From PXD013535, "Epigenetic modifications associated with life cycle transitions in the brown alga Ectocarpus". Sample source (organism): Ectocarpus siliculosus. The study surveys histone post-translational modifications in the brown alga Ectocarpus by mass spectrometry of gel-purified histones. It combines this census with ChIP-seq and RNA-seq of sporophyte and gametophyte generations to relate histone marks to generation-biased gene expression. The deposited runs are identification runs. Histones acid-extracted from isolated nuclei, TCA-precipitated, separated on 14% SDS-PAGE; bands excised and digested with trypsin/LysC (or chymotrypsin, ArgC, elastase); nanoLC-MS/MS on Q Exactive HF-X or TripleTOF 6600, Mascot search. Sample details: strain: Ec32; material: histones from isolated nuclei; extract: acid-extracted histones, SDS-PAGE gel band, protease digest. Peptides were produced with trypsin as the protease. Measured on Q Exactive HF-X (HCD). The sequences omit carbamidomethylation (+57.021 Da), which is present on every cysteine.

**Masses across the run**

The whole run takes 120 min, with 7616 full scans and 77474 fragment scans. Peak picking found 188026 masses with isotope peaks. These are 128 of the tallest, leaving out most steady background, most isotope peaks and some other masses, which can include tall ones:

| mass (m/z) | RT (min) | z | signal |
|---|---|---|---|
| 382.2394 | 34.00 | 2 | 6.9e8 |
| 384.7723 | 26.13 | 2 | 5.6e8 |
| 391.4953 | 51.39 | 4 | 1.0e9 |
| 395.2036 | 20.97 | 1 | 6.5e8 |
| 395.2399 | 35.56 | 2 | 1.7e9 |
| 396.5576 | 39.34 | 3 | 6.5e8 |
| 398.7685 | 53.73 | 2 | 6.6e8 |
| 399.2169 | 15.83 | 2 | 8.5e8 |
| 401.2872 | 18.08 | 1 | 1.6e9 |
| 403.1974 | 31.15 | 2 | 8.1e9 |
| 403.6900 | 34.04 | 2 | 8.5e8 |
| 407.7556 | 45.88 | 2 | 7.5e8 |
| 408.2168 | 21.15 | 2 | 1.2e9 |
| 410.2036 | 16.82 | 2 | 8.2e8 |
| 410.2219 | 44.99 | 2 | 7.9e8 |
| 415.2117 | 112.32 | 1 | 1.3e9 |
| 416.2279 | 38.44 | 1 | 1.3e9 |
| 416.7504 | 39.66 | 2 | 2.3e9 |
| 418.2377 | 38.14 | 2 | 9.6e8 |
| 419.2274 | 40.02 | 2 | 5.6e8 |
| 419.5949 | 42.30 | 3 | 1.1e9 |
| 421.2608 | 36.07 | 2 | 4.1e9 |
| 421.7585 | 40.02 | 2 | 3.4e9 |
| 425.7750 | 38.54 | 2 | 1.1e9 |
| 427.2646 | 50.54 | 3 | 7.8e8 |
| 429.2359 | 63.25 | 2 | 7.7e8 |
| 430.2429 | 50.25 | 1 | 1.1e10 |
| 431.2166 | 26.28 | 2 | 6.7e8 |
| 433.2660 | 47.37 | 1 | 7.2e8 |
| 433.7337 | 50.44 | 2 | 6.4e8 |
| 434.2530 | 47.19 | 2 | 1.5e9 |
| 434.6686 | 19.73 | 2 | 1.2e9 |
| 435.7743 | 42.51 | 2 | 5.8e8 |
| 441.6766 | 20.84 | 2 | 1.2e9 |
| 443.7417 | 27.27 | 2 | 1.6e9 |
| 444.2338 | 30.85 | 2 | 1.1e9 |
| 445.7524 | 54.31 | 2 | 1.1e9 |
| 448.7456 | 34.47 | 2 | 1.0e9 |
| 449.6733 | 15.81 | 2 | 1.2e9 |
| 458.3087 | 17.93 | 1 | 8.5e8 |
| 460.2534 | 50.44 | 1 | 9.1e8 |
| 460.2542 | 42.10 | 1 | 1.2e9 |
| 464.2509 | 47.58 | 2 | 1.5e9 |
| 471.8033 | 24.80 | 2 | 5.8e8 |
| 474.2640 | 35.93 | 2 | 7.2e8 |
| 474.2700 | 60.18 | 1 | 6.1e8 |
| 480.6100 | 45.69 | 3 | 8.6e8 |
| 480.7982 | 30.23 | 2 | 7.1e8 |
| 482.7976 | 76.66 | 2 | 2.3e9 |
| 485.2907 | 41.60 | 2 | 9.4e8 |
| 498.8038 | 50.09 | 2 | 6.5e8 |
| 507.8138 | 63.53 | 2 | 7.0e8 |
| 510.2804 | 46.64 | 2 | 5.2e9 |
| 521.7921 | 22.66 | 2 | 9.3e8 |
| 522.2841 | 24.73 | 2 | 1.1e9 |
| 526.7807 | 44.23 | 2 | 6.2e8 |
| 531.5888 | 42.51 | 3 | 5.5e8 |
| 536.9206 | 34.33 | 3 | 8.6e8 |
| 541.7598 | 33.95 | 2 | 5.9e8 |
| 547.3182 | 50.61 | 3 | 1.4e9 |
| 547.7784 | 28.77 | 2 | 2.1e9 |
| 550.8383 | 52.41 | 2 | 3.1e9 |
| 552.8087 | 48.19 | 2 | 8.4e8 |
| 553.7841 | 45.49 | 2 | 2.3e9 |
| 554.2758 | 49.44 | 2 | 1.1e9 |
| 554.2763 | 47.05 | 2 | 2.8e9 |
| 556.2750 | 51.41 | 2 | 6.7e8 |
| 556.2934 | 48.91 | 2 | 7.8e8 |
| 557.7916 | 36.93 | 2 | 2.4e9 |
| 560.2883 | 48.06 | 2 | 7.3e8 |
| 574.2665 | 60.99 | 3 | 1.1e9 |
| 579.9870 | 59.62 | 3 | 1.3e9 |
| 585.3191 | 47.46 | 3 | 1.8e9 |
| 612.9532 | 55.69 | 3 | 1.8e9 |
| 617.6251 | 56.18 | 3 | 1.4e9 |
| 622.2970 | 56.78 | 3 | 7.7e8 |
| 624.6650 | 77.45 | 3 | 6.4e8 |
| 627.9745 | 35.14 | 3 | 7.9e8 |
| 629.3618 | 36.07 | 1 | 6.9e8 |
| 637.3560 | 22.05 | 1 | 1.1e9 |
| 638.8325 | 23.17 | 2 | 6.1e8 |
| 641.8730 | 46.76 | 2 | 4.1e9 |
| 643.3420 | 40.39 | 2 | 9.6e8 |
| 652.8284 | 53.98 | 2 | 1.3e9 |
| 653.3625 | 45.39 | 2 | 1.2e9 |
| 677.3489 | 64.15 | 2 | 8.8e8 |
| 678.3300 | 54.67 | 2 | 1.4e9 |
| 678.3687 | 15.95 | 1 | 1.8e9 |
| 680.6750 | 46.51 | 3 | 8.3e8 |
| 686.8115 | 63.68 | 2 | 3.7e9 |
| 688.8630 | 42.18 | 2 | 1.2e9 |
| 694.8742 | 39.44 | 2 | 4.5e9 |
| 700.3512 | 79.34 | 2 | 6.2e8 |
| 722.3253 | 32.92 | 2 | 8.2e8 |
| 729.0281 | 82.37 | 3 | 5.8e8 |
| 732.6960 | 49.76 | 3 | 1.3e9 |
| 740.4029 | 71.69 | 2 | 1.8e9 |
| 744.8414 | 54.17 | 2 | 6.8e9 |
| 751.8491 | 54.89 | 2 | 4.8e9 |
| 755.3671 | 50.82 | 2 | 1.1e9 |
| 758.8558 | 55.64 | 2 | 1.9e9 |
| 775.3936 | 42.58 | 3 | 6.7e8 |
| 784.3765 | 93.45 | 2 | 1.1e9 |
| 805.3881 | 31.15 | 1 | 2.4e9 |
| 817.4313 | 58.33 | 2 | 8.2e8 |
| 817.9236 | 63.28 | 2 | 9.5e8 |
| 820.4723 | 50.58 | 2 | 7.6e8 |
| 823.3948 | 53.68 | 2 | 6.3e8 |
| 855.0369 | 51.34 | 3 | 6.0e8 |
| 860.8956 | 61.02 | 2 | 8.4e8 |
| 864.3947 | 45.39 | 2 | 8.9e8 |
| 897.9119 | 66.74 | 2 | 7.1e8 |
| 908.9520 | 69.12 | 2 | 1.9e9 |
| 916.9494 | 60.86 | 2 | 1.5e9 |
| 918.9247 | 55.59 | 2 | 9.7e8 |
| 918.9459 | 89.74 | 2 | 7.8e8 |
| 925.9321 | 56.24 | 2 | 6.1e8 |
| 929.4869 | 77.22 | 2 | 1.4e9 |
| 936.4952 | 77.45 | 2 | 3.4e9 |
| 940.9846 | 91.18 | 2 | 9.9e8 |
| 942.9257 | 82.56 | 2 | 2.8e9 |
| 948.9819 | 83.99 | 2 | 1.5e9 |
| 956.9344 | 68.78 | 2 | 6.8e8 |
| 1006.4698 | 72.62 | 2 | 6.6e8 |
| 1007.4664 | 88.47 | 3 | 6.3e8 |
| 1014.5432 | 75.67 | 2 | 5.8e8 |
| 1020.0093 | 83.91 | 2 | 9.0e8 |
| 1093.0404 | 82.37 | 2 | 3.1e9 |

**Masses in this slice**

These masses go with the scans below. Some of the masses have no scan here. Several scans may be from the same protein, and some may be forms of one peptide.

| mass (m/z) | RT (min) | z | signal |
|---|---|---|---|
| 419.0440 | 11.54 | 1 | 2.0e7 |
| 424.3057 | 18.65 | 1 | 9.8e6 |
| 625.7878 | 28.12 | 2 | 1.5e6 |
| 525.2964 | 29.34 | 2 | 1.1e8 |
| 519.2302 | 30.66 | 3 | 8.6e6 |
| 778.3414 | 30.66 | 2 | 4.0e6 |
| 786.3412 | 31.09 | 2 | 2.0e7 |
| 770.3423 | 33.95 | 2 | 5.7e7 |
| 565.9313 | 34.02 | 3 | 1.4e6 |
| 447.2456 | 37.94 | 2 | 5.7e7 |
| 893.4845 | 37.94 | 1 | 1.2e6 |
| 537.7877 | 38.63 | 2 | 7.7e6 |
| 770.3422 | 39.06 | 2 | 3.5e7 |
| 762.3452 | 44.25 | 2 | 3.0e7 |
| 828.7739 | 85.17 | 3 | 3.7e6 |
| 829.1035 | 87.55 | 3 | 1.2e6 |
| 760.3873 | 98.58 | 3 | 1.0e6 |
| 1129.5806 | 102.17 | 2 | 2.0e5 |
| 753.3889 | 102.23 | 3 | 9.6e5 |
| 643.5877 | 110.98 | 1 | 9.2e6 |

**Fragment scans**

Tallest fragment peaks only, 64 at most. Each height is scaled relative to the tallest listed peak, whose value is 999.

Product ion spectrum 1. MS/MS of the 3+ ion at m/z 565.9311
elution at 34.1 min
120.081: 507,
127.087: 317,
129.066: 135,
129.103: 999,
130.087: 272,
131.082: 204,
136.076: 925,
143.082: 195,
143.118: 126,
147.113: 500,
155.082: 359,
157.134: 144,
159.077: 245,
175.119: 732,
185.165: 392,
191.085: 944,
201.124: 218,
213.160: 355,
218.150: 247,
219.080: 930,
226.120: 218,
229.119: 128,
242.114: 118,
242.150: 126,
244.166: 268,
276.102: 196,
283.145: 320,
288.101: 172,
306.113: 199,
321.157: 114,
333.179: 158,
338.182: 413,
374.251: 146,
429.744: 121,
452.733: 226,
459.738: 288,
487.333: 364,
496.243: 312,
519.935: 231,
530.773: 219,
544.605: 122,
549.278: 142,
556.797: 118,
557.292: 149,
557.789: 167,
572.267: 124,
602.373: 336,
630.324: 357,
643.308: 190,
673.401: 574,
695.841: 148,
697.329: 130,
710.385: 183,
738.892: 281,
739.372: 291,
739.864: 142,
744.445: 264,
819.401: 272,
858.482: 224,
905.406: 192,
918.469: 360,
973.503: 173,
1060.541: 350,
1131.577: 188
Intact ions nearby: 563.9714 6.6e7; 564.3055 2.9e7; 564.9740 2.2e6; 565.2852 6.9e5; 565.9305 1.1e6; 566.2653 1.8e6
Rank 1: M[Oxidation]ASMGAASDNAADLAKR (near certain)
Fragment annotation:
y1 +R 175.119
y3 +AK 374.251
y4 +L 487.333
y6 +AD 673.401
y7 +A 744.445
y8 +N 858.482
y8++ 429.744
y9 +D 973.503
y10 +S 1060.541
y10++ 530.773
y11 +A 1131.577
y13++ +GA 630.324
y14++ +M 695.841
b2 +M[Oxidation]A 219.080
b3 +S 306.113
y11-H2O++ 557.292
b2-CH4SO 155.082
b3-CH4SO 242.114
b3-H2O 288.101
a2 191.085
SMG internal 276.102
y11-H2O++ isotope 557.789

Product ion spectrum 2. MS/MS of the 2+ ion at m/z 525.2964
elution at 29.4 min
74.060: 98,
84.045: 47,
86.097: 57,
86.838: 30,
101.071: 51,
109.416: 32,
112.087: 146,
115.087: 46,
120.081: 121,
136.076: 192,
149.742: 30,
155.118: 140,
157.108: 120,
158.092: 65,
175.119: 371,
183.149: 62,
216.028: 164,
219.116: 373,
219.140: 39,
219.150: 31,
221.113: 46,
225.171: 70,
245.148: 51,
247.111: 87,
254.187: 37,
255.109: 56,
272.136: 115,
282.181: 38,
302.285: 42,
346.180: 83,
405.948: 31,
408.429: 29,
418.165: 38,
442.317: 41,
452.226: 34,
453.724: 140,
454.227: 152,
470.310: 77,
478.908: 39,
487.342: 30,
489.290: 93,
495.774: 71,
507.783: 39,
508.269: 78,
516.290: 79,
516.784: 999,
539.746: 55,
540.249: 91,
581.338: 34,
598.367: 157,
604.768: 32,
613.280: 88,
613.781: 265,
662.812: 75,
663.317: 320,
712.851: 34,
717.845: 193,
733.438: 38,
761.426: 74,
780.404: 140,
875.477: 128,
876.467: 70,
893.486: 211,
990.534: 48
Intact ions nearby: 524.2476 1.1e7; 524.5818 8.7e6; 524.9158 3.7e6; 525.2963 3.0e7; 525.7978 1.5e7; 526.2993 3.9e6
Rank 1: RLSLQYNR (near certain)
Fragment annotation:
y1 +R 175.119
y3 +YN 452.226
y6 +SLQ 780.404
y7 +L 893.486
b4 470.310
b5 +Q 598.367
b6 +Y 761.426
b7 +N 875.477
y1-H2O 157.108
y1-NH3 158.092
y2-NH3 272.136
y7-NH3 876.467
b5-NH3 581.338
a4 442.317
a6 733.438
precursor-H2O++ 516.290
precursor-NH3++ 516.784
immonium Q-NH3 84.045
immonium L/I 86.097
immonium Q 101.071
immonium R-NH3 112.087
immonium Y 136.076

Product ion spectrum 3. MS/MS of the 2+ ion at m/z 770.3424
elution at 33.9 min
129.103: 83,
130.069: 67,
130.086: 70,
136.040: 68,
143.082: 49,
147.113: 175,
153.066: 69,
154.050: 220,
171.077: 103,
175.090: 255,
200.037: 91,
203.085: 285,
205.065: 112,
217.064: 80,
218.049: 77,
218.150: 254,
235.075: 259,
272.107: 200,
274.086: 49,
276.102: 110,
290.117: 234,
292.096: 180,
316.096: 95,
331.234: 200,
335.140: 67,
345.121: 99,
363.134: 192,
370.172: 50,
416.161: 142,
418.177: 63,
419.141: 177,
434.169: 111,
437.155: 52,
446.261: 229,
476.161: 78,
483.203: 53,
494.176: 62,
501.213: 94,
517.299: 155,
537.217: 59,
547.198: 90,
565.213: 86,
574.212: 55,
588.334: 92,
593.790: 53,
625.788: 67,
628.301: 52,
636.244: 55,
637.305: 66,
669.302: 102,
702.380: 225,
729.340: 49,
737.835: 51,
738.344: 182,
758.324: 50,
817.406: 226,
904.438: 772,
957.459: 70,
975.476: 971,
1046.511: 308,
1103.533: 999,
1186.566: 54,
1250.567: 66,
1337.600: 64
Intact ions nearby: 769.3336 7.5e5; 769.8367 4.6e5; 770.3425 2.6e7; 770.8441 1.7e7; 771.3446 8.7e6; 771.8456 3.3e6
Relative to scan 1, this peptide measures about 156.10 Da lighter. Moved by the same mass: scan 1's y3 to 218.150 (y2 here), y4 to 331.234 (y3 here), y6 to 517.299 (y5 here), y7 to 588.334 (y6 here), y8 to 702.380 (y7 here).
Rank 1: MASM[Oxidation]GAASDNAADLAK (near certain)
Fragment annotation:
y1 +K 147.113
y2 +A 218.150
y3 +L 331.234
y4 +D 446.261
y5 +A 517.299
y6 +A 588.334
y7 +N 702.380
y8 +D 817.406
y9 +S 904.438
y10 +A 975.476
y11 +A 1046.511
y12 +G 1103.533
y13 +M[Oxidation] 1250.567
y13++ 625.788
y14 +S 1337.600
y14++ 669.302
b2 +MA 203.085
b3 +S 290.117
b4 +M[Oxidation] 437.155
b5 +G 494.176
b6 +A 565.213
b7 +A 636.244
y1-H2O 129.103
y1-NH3 130.086
y10-H2O 957.459
y13-CH4SO 1186.566
y13-CH4SO++ 593.790
y14-CH4SO++ 637.305
b3-H2O 272.107
b4-H2O 419.141
b5-H2O 476.161
b6-CH4SO 501.213
b6-H2O 547.198
a2 175.090
a6 537.217
precursor-CH4SO++ 738.344
AA internal 143.082
M[Oxidation]G internal 205.065
SM[Oxidation]-H2O internal 217.064
SM[Oxidation] internal 235.075
SM[Oxidation]G-H2O internal 274.086
M[Oxidation]GA internal 276.102
SM[Oxidation]G internal 292.096
ASM[Oxidation]G internal 363.134

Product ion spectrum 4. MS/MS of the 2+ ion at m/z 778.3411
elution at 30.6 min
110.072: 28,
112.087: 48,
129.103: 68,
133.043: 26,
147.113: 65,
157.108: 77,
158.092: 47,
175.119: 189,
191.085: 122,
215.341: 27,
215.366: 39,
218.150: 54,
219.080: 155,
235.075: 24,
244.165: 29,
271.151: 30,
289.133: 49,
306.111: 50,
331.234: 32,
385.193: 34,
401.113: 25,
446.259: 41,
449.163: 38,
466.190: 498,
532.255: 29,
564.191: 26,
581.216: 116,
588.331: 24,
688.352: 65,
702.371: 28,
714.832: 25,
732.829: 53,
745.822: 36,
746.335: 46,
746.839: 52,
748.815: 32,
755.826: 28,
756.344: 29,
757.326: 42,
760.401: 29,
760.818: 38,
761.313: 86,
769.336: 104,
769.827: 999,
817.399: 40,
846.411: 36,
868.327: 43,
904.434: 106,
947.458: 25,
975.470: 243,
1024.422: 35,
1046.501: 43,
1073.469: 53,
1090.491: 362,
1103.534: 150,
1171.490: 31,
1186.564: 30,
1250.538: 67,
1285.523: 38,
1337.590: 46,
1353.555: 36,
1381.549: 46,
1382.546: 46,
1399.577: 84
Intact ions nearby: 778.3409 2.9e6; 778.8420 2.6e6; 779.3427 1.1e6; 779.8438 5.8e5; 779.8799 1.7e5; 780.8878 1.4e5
Against scan 3, the neutral mass is about 16.00 Da heavier. Shared peaks include that scan's y6, y7, y8, y9, y10, y11, y12 and y14. Moved by the same mass: scan 3's b2 to 219.080, b3 to 306.111, b6 to 581.216.
Rank 1: M[Oxidation]ASM[Oxidation]GAASDNAADLAK (near certain)
Fragment annotation:
y1 +K 147.113
y2 +A 218.150
y3 +L 331.234
y4 +D 446.259
y6 +AA 588.331
y7 +N 702.371
y8 +D 817.399
y9 +S 904.434
y10 +A 975.470
y11 +A 1046.501
y12 +G 1103.534
y14 +SM[Oxidation] 1337.590
b2 +M[Oxidation]A 219.080
b3 +S 306.111
b6 +M[Oxidation]GA 581.216
y1-H2O 129.103
y13-CH4SO 1186.564
a2 191.085
precursor-CH4SO++ 746.335
precursor-H2O++ 769.336
precursor-NH3++ 769.827
SM[Oxidation] internal 235.075
precursor-CH4SO++ isotope 746.839

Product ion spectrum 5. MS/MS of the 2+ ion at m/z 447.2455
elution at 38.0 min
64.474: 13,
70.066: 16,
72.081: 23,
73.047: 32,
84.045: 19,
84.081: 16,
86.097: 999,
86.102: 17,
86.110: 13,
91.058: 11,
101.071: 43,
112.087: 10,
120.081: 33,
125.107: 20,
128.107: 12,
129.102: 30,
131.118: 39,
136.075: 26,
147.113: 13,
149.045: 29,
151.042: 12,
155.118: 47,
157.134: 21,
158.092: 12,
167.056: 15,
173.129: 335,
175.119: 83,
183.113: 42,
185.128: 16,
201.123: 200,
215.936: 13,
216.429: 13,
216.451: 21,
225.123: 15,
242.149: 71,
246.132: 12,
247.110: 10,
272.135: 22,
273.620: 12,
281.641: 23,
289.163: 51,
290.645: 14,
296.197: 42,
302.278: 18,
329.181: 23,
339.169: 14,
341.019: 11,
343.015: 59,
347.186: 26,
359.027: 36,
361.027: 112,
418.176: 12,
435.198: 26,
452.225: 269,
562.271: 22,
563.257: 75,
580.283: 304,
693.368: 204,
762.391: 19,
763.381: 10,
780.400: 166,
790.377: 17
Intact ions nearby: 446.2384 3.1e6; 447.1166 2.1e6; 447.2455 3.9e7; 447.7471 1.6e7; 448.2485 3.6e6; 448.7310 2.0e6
Against scan 2, this peptide measures about 156.10 Da lighter. The peaks in common include scan 2's y1, y3 and y6.
Rank 1: LSLQYNR (near certain)
Fragment annotation:
y1 +R 175.119
y2 +N 289.163
y3 +Y 452.225
y4 +Q 580.283
y4++ 290.645
y5 +L 693.368
y5++ 347.186
y6 +S 780.400
b2 +LS 201.123
y1-NH3 158.092
y2-NH3 272.135
y3-NH3 435.198
y4-H2O 562.271
y4-NH3 563.257
y6-H2O 762.391
b2-H2O 183.113
b3-H2O 296.197
a2 173.129
LQ internal 242.149
SLQ internal 329.181
immonium Q-NH3 84.045
immonium L/I 86.097
immonium Q 101.071
immonium R-NH3 112.087
immonium Y 136.075

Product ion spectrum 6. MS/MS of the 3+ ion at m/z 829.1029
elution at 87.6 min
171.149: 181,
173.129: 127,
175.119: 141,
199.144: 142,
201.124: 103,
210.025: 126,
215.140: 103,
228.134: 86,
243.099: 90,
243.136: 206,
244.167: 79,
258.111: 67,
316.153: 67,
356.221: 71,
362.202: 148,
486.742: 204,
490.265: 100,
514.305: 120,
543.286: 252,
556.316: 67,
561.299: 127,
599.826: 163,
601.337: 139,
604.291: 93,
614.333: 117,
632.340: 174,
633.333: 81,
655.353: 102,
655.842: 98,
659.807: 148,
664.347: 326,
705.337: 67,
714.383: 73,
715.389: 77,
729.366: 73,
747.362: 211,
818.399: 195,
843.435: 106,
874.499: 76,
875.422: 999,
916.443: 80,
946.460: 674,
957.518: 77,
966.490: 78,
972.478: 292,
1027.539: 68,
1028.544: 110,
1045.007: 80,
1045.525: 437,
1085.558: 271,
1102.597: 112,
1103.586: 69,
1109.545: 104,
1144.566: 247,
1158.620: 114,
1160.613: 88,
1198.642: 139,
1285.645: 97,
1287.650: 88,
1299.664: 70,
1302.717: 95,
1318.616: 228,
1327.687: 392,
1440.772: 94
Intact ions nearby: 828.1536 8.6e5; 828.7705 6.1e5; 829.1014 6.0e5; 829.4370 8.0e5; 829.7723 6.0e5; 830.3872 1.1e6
Rank 1: ARQASVTQ[Deamidated]ELLEIVAGADAAQSGAK (toss-up) or ARQ[Deamidated]ASVTQELLEIVAGADAAQSGAK (toss-up)
The site of the modification is ambiguous.
Fragment annotation, taking the likeliest candidate:
y4 362.202
y5 +Q 490.265
y6 +A 561.299
y7 +A 632.340
y8 +D 747.362
y9 +A 818.399
y10 +G 875.422
y11 +A 946.460
y12 +V 1045.525
y13 +I 1158.620
y14 +E 1287.650
b7 714.383
b8 +Q[Deamidated] 843.435
b9 +E 972.478
b9++ 486.742
b10 +L 1085.558
b10++ 543.286
b11 +L 1198.642
b11++ 599.826
b12 +E 1327.687
b12++ 664.347
b13 +I 1440.772
y2-NH3 201.124
y7-H2O 614.333
b12-NH3++ 655.842
EL-CO internal 215.140
VAG internal 228.134
EL internal 243.136
ADA internal 258.111
ELL internal 356.221

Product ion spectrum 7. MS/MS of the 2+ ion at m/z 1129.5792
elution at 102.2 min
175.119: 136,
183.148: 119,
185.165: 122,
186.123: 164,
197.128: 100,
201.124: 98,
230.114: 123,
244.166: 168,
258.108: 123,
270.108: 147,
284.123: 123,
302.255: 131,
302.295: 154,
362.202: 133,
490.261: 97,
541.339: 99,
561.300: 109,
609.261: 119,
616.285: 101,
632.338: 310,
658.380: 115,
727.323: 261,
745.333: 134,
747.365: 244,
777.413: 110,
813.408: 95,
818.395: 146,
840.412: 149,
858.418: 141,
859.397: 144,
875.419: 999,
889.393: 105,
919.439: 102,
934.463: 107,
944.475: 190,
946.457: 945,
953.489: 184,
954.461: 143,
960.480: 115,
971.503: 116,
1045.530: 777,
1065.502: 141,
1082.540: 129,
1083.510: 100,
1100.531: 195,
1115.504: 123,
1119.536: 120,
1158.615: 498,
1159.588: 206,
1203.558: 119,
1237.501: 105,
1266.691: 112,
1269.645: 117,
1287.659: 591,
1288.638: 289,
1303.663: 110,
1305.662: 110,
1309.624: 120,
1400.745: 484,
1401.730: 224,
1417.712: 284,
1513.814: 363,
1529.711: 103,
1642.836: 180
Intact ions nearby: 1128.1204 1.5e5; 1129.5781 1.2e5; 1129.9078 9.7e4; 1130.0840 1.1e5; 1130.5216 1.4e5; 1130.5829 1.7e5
Rank 1: Q[Deamidated]ASVTQELLEIVAGADAAQSGAK (very likely) or QASVTQ[Deamidated]ELLEIVAGADAAQSGAK (long shot)
The site of the modification is ambiguous.
Fragment annotation, taking the likeliest candidate:
y4 362.202
y5 +Q 490.261
y6 +A 561.300
y7 +A 632.338
y8 +D 747.365
y9 +A 818.395
y10 +G 875.419
y11 +A 946.457
y12 +V 1045.530
y13 +I 1158.615
y14 +E 1287.659
y15 +L 1400.745
y16 +L 1513.814
y17 +E 1642.836
b6 616.285
b7 +E 745.333
b8 +L 858.418
b9 +L 971.503
b10 +E 1100.531
y2-NH3 201.124
y14-H2O 1269.645
y17-NH3++ 813.408
b3-H2O 270.108
b7-H2O 727.323
b8-H2O 840.412
b9-H2O 953.489
b9-NH3 954.461
b10-H2O 1082.540
b10-NH3 1083.510
TQ internal 230.114
QE internal 258.108

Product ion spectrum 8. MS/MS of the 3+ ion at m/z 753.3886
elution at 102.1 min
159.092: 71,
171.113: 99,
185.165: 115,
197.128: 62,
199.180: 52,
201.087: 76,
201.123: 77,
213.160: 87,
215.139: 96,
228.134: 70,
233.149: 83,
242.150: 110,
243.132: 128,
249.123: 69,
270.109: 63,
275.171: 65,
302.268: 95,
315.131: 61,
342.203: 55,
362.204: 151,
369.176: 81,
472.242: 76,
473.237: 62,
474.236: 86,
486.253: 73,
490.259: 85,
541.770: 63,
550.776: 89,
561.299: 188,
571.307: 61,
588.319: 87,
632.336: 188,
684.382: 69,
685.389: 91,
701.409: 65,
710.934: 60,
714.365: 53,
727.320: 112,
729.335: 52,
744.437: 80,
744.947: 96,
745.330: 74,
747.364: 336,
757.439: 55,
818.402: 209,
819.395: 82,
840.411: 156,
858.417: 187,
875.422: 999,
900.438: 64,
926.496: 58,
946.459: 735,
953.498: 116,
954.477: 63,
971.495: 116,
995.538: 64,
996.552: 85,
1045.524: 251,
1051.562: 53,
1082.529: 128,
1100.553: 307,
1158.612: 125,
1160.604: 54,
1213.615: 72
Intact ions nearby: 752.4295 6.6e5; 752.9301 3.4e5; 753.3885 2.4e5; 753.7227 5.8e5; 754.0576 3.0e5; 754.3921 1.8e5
The same neutral mass as scan 7, at another charge and at about the same time. Recurring here: scan 7's y6, y7, y8, y9, y10, y11, y12 and y13.
Rank 1: Q[Deamidated]ASVTQELLEIVAGADAAQSGAK (very likely)
Fragment annotation:
y3 +GAK 275.171
y4 +S 362.204
y5 +Q 490.259
y6 +A 561.299
y7 +A 632.336
y8 +D 747.364
y9 +A 818.402
y10 +G 875.422
y11 +A 946.459
y12 +V 1045.524
y13 +I 1158.612
b2 +Q[Deamidated]A 201.087
b7 745.330
b8 +L 858.417
b9 +L 971.495
b10 +E 1100.553
b11 +I 1213.615
y2-NH3 201.123
y5-NH3 473.237
b3-H2O 270.109
b4-H2O 369.176
b7-H2O 727.320
b8-H2O 840.411
b9-H2O 953.498
b9-NH3 954.477
b10-H2O 1082.529
VA internal 171.113
IV-CO internal 185.165
IV internal 213.160
EL-CO internal 215.139
VAG internal 228.134
EL internal 243.132
AGAD internal 315.131
EIV internal 342.203
TQEL internal 472.242

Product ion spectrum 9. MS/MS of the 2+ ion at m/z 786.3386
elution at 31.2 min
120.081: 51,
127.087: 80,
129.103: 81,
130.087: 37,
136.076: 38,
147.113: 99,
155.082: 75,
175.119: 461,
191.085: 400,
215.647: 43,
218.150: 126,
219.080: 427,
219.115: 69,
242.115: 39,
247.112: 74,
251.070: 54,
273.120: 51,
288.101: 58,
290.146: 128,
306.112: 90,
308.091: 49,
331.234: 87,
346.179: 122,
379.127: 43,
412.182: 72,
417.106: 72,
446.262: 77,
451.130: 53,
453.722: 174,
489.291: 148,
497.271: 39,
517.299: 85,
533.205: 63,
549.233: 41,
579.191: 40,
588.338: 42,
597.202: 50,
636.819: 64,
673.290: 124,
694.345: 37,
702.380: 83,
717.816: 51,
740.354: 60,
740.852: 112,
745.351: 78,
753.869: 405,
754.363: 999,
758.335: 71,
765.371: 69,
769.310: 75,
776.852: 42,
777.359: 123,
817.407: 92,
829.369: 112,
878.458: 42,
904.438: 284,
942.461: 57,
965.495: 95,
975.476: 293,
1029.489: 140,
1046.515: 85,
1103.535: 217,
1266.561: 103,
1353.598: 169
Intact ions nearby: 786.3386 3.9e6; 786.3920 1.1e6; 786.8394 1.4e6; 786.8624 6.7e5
Against scan 4, this peptide measures about 16.00 Da heavier. Recurring here: scan 4's y4, y6, y7, y8, y9, y10, y11 and y12. Shifted by that mass: scan 4's b6 to 597.202, y14 to 1353.598.
Rank 1: M[Oxidation]ASM[Dioxidation]GAASDNAADLAK (very likely)
Fragment annotation:
y1 +K 147.113
y2 +A 218.150
y3 +L 331.234
y4 +D 446.262
y5 +A 517.299
y6 +A 588.338
y7 +N 702.380
y8 +D 817.407
y9 +S 904.438
y10 +A 975.476
y11 +A 1046.515
y12 +G 1103.535
y13 +M[Dioxidation] 1266.561
y14 +S 1353.598
b2 +M[Oxidation]A 219.080
b3 +S 306.112
b6 +M[Dioxidation]GA 597.202
y1-H2O 129.103
y1-NH3 130.087
y11-NH3 1029.489
b2-CH4SO 155.082
b3-CH4SO 242.115
b3-H2O 288.101
b4-H2O 451.130
b6-CH4SO 533.205
b6-H2O 579.191
a2 191.085
SM[Dioxidation] internal 251.070
SM[Dioxidation]G internal 308.091
ASM[Dioxidation]G internal 379.127

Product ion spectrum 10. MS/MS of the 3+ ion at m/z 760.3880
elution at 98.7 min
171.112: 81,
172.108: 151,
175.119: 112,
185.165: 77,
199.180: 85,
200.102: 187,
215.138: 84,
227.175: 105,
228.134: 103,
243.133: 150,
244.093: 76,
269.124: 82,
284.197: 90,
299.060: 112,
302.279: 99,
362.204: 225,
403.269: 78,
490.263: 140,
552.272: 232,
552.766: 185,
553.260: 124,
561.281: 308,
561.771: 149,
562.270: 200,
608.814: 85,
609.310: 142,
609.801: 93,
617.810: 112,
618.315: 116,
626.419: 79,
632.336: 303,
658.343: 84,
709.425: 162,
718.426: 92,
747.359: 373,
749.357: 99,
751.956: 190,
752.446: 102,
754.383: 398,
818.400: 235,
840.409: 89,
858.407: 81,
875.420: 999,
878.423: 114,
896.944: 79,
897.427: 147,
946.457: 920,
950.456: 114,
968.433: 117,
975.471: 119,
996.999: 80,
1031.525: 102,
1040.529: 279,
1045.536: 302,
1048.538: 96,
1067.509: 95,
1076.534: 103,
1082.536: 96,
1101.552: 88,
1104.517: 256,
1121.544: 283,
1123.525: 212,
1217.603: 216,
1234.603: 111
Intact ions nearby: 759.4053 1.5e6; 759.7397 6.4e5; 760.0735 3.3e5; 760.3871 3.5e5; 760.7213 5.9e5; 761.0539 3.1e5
Against scan 8, this peptide measures about 21.00 Da heavier. Recurring here: scan 8's y4, y5, y7, y8, y9, y10, y11 and y12. Shifted by that mass: scan 8's b10 to 1121.544.
Rank 1: QASVTQELLEIVAGADAAQSGAK + a sodium ion in place of a proton (+21.982 Da) (site open) (very likely)
Fragment annotation:
y4 362.204
y5 +Q 490.263
y7 +AA 632.336
y8 +D 747.359
y9 +A 818.400
y10 +G 875.420
y11 +A 946.457
y12 +V 1045.536
y21++ 1040.529
b2 +QA 200.102
b10 1121.544
y21-H2O++ 1031.525
b3-H2O 269.124
b8-NH3 840.409
b10-NH3 1104.517
b11-NH3 1217.603
a2 172.108
precursor-H2O+++ 754.383
VA internal 171.112
LL-CO internal 199.180
EL-CO internal 215.138
LL internal 227.175
VAG internal 228.134
EL internal 243.133
GAD internal 244.093
IVA internal 284.197

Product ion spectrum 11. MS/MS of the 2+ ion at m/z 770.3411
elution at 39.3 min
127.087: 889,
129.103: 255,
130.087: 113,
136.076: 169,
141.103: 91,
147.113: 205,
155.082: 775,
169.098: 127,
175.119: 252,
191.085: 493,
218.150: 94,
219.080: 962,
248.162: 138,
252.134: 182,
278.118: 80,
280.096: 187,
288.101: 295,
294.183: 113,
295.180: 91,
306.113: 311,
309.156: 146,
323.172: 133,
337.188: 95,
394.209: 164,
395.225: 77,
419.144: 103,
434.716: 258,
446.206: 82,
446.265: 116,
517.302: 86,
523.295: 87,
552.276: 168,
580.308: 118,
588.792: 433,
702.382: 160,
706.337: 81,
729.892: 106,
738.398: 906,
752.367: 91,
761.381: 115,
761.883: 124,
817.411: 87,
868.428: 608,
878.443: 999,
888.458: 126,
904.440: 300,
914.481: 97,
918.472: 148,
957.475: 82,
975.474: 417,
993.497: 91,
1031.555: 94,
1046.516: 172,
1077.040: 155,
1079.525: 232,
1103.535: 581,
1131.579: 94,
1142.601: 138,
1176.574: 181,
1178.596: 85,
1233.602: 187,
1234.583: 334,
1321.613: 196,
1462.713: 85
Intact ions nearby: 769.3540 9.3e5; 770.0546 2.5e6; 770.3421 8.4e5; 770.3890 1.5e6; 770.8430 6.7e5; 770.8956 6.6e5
The same precursor as scan 3, but 5 min later. A modification may sit on another residue here, which would move the fragments between the two sites. Shared peaks include that scan's y4, y5, y7, y8, y9, y10, y11 and y12.
Rank 1: M[Oxidation]ASMGAASDNAADLAK (near certain)
Fragment annotation:
y1 +K 147.113
y2 +A 218.150
y4 +DL 446.265
y5 +A 517.302
y7 +NA 702.382
y8 +D 817.411
y9 +S 904.440
y10 +A 975.474
y11 +A 1046.516
y12 +G 1103.535
y12++ 552.276
y13 +M 1234.583
y14 +S 1321.613
b2 +M[Oxidation]A 219.080
b3 +S 306.113
y1-H2O 129.103
y1-NH3 130.087
y10-H2O 957.475
b2-CH4SO 155.082
b3-H2O 288.101
b4-H2O 419.144
a2 191.085
a3 278.118

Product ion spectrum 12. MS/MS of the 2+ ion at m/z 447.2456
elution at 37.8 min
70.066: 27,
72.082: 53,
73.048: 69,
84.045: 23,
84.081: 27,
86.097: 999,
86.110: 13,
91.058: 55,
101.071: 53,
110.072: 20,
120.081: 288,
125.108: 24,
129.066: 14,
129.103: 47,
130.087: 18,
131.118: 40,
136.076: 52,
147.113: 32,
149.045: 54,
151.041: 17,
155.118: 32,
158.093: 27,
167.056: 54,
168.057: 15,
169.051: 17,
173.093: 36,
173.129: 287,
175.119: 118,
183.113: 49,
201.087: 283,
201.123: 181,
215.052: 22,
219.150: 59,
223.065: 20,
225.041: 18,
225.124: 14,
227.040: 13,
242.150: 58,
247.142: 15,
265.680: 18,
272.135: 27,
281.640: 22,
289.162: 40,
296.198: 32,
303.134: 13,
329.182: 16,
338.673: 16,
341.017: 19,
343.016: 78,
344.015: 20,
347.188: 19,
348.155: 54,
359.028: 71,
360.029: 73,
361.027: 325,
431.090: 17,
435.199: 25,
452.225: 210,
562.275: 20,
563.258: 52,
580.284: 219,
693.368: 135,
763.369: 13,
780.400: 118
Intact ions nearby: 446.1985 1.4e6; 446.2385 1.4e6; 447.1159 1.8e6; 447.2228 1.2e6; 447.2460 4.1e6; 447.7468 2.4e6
Same precursor as scan 5 and at about the same time. Recurring here: that scan's b2, y1, y2, y3, y4, y5, y5++ and y6.
Rank 1: LSLQYNR (near certain)
Fragment annotation:
y1 +R 175.119
y2 +N 289.162
y3 +Y 452.225
y4 +Q 580.284
y5 +L 693.368
y5++ 347.188
y6 +S 780.400
b2 +LS 201.123
y1-NH3 158.093
y2-NH3 272.135
y3-NH3 435.199
y4-H2O 562.275
y4-NH3 563.258
y5-NH3++ 338.673
y6-NH3 763.369
b2-H2O 183.113
b3-H2O 296.198
a2 173.129
LQ internal 242.150
SLQ internal 329.182
immonium Q-NH3 84.045
immonium L/I 86.097
immonium Q 101.071
immonium Y 136.076

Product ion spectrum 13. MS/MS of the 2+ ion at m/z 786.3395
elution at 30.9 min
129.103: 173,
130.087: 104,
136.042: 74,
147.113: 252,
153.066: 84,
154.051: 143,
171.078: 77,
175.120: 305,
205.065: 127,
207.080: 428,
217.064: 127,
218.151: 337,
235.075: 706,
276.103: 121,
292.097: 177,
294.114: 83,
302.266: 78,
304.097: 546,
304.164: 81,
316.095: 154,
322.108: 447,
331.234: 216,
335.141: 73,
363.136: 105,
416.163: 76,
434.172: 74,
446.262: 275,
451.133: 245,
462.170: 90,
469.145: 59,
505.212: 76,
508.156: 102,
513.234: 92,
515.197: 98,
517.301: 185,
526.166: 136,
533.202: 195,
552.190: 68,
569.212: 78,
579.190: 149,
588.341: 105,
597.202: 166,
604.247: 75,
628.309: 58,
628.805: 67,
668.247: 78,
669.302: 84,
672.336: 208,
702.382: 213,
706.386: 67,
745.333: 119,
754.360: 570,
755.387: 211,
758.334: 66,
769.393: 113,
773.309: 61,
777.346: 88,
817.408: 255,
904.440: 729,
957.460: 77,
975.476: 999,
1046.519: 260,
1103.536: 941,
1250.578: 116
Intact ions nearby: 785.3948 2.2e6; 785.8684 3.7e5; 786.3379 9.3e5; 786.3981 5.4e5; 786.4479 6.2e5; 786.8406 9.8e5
Same precursor as scan 9 and at about the same time. A modification may sit on another residue here, which would move the fragments between the two sites. Shared peaks include that scan's y5, y6, y7, y8, y9, y10, y11 and y12.
Rank 1: M[Dioxidation]ASM[Oxidation]GAASDNAADLAK (very likely)
Fragment annotation:
y1 +K 147.113
y2 +A 218.151
y3 +L 331.234
y4 +D 446.262
y5 +A 517.301
y6 +A 588.341
y7 +N 702.382
y8 +D 817.408
y9 +S 904.440
y10 +A 975.476
y11 +A 1046.519
y12 +G 1103.536
y13 +M[Oxidation] 1250.578
y14++ +S 669.302
b2 +M[Dioxidation]A 235.075
b3 +S 322.108
b4 +M[Oxidation] 469.145
b5 +G 526.166
b6 +A 597.202
b7 +A 668.247
y1-H2O 129.103
y1-NH3 130.087
y10-H2O 957.460
b2-H2O 217.064
b3-H2O 304.097
b4-H2O 451.133
b5-CH4SO 462.170
b5-H2O 508.156
b6-CH4SO 533.202
b6-H2O 579.190
a1 136.042
a2 207.080
a3 294.114
M[Oxidation]G internal 205.065
M[Oxidation]GA internal 276.103
SM[Oxidation]G internal 292.097
ASM[Oxidation]G internal 363.136

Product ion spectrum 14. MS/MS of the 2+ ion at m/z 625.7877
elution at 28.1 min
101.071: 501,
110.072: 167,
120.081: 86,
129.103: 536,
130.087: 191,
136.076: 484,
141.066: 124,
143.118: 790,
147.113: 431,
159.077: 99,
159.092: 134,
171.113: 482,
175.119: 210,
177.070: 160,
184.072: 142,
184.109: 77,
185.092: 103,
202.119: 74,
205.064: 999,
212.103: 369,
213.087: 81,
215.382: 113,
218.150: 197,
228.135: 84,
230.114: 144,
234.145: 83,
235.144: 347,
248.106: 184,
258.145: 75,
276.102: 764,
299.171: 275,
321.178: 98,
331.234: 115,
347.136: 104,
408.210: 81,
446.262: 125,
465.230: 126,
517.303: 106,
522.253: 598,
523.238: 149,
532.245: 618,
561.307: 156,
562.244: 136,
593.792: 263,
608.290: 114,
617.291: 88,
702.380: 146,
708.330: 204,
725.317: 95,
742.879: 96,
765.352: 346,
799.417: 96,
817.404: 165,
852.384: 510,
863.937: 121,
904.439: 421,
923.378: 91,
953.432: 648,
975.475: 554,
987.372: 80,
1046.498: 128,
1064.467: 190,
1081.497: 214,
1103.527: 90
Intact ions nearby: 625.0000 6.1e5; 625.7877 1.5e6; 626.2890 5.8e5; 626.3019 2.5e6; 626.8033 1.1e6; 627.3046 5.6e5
Against scan 11, this peptide measures about 289.11 Da lighter. The peaks in common include that scan's y2, y4, y5, y7, y8, y9, y10 and y12.
Rank 1: M[Oxidation]GAASDNAADLAK (near certain)
Fragment annotation:
y1 +K 147.113
y2 +A 218.150
y3 +L 331.234
y4 +D 446.262
y5 +A 517.303
y7 +NA 702.380
y8 +D 817.404
y9 +S 904.439
y10 +A 975.475
y12 +GA 1103.527
b2 +M[Oxidation]G 205.064
b3 +A 276.102
b4 +A 347.136
y1-H2O 129.103
y1-NH3 130.087
b2-CH4SO 141.066
b3-CH4SO 212.103
a2 177.070
a3 248.106
precursor-CH4SO++ 593.792
AAS internal 230.114

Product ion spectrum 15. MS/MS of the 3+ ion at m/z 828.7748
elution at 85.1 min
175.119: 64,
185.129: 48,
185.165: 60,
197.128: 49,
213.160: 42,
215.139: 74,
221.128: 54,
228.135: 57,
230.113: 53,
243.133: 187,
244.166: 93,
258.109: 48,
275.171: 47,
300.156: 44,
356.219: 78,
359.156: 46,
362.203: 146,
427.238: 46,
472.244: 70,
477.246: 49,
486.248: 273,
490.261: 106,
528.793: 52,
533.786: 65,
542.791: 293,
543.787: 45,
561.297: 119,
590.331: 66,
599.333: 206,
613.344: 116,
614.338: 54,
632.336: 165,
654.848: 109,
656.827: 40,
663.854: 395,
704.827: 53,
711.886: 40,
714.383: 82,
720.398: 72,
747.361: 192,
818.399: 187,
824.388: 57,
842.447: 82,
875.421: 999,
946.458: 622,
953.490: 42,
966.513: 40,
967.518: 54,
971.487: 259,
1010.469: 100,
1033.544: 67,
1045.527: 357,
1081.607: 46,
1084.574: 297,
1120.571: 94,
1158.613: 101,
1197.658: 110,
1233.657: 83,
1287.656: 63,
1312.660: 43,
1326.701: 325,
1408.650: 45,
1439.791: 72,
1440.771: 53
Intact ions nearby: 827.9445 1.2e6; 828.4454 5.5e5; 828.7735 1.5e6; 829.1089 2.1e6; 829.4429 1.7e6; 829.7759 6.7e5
Relative to scan 10, the neutral mass is about 205.16 Da heavier. Shared peaks include scan 10's y4, y5, y7, y8, y9, y10, y11 and y12. Shifted by that mass: that scan's b10 to 1326.701 (b12 here).
Rank 1: ARQASVTQELLEIVAGADAAQSGAK (near certain)
Fragment annotation:
y3 +GAK 275.171
y4 +S 362.203
y5 +Q 490.261
y6 +A 561.297
y7 +A 632.336
y8 +D 747.361
y9 +A 818.399
y10 +G 875.421
y11 +A 946.458
y12 +V 1045.527
y13 +I 1158.613
y14 +E 1287.656
b4 427.238
b6 +SV 613.344
b7 +T 714.383
b8 +Q 842.447
b9 +E 971.487
b9++ 486.248
b10 +L 1084.574
b10++ 542.791
b11 +L 1197.658
b11++ 599.333
b12 +E 1326.701
b12++ 663.854
b13 +I 1439.791
b13++ 720.398
y23-NH3++ 1120.571
b9-H2O++ 477.246
b10-H2O++ 533.786
b11-H2O++ 590.331
b12-H2O++ 654.848
b13-NH3++ 711.886
IV-CO internal 185.165
IV internal 213.160
EL-CO internal 215.139
VAG internal 228.135
TQ internal 230.113
EL internal 243.133
QE internal 258.109
ELL internal 356.219
TQE internal 359.156
TQEL internal 472.244

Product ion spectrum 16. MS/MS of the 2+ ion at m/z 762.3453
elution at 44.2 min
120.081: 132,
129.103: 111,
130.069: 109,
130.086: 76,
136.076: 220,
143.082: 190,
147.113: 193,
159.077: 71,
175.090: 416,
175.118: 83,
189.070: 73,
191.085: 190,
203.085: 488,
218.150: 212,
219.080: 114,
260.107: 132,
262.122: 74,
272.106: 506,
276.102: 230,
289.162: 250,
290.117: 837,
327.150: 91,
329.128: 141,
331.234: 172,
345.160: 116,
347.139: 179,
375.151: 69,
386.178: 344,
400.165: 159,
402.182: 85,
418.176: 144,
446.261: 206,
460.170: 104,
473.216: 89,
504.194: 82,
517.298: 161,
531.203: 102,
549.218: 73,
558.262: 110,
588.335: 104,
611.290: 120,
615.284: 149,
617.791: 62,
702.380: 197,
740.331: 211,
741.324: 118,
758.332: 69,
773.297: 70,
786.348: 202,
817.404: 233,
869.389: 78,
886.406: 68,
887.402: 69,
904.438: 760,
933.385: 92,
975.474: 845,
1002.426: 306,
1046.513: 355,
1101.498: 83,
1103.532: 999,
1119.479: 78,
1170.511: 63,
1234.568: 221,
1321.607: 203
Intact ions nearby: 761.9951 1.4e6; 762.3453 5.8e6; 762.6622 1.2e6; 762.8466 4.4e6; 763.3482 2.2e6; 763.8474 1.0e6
Compared with scan 11, this peptide measures about 15.99 Da lighter. The peaks in common include that scan's y7, y8, y9, y10, y11, y12, y13 and y14. Moved by the same mass: that scan's b2 to 203.085, b3 to 290.117.
Rank 1: MASMGAASDNAADLAK (near certain)
Fragment annotation:
y1 +K 147.113
y2 +A 218.150
y3 +L 331.234
y4 +D 446.261
y5 +A 517.298
y6 +A 588.335
y7 +N 702.380
y8 +D 817.404
y9 +S 904.438
y10 +A 975.474
y11 +A 1046.513
y12 +G 1103.532
y13 +M 1234.568
y13++ 617.791
y14 +S 1321.607
b2 +MA 203.085
b3 +S 290.117
b6 +MGA 549.218
y1-H2O 129.103
y1-NH3 130.086
b3-H2O 272.106
b5-H2O 460.170
b6-H2O 531.203
a2 175.090
a3 262.122
AA internal 143.082
AS internal 159.077
MG internal 189.070
SM-CO internal 191.085
SM internal 219.080
MGA internal 260.107
SMG internal 276.102
ASMG internal 347.139
Another precursor seems to contribute: RGGDPQEFDVSYM[Oxidation]GNGPGDNR/3 at m/z 762.00, with y1 175.118, y2 289.162, b4 386.178, y5 558.262, b6 611.290, y6 615.284, b7 740.331, y8 786.348, b8 887.402, y9 933.385, b9 1002.426, b10 1101.498

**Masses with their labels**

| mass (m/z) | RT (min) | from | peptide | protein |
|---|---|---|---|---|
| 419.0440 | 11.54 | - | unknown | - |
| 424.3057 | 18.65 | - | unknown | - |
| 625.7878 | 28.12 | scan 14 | M[Oxidation]GAASDNAADLAK | ATP |
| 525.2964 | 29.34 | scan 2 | RLSLQYNR | ATP |
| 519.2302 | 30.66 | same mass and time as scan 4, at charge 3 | M[Oxidation]ASM[Oxidation]GAASDNAADLAK | ATP |
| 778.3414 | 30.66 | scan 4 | M[Oxidation]ASM[Oxidation]GAASDNAADLAK | ATP |
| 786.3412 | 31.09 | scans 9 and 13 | M[Oxidation]ASM[Dioxidation]GAASDNAADLAK | ATP |
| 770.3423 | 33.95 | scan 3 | MASM[Oxidation]GAASDNAADLAK | ATP |
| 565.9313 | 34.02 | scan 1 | M[Oxidation]ASMGAASDNAADLAKR | ATP |
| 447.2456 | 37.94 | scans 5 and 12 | LSLQYNR | ATP |
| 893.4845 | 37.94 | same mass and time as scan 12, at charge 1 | LSLQYNR | ATP |
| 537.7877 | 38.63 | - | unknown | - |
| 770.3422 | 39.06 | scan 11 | M[Oxidation]ASMGAASDNAADLAK | ATP |
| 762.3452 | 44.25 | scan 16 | MASMGAASDNAADLAK | ATP |
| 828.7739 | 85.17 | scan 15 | ARQASVTQELLEIVAGADAAQSGAK | ATP |
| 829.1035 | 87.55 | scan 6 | ARQASVTQ[Deamidated]ELLEIVAGADAAQSGAK (site uncertain) | ATP |
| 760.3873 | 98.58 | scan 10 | QASVTQELLEIVAGADAAQSGAK with a sodium ion in place of a proton (+21.982 Da) (unlocalised) | ATP |
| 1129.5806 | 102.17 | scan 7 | Q[Deamidated]ASVTQELLEIVAGADAAQSGAK (site uncertain) | ATP |
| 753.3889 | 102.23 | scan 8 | Q[Deamidated]ASVTQELLEIVAGADAAQSGAK | ATP |
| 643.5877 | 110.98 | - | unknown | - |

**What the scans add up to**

- Scans 1, 2, 3, 4, 5, 6, 7, 8, 9, 10, 11, 12, 13, 14, 15 and 16: 7 peptides of ATP synthase gamma chain, chloroplastic (ATP, D8LBF0). These scans cover residues 328-376 of its 376 residues.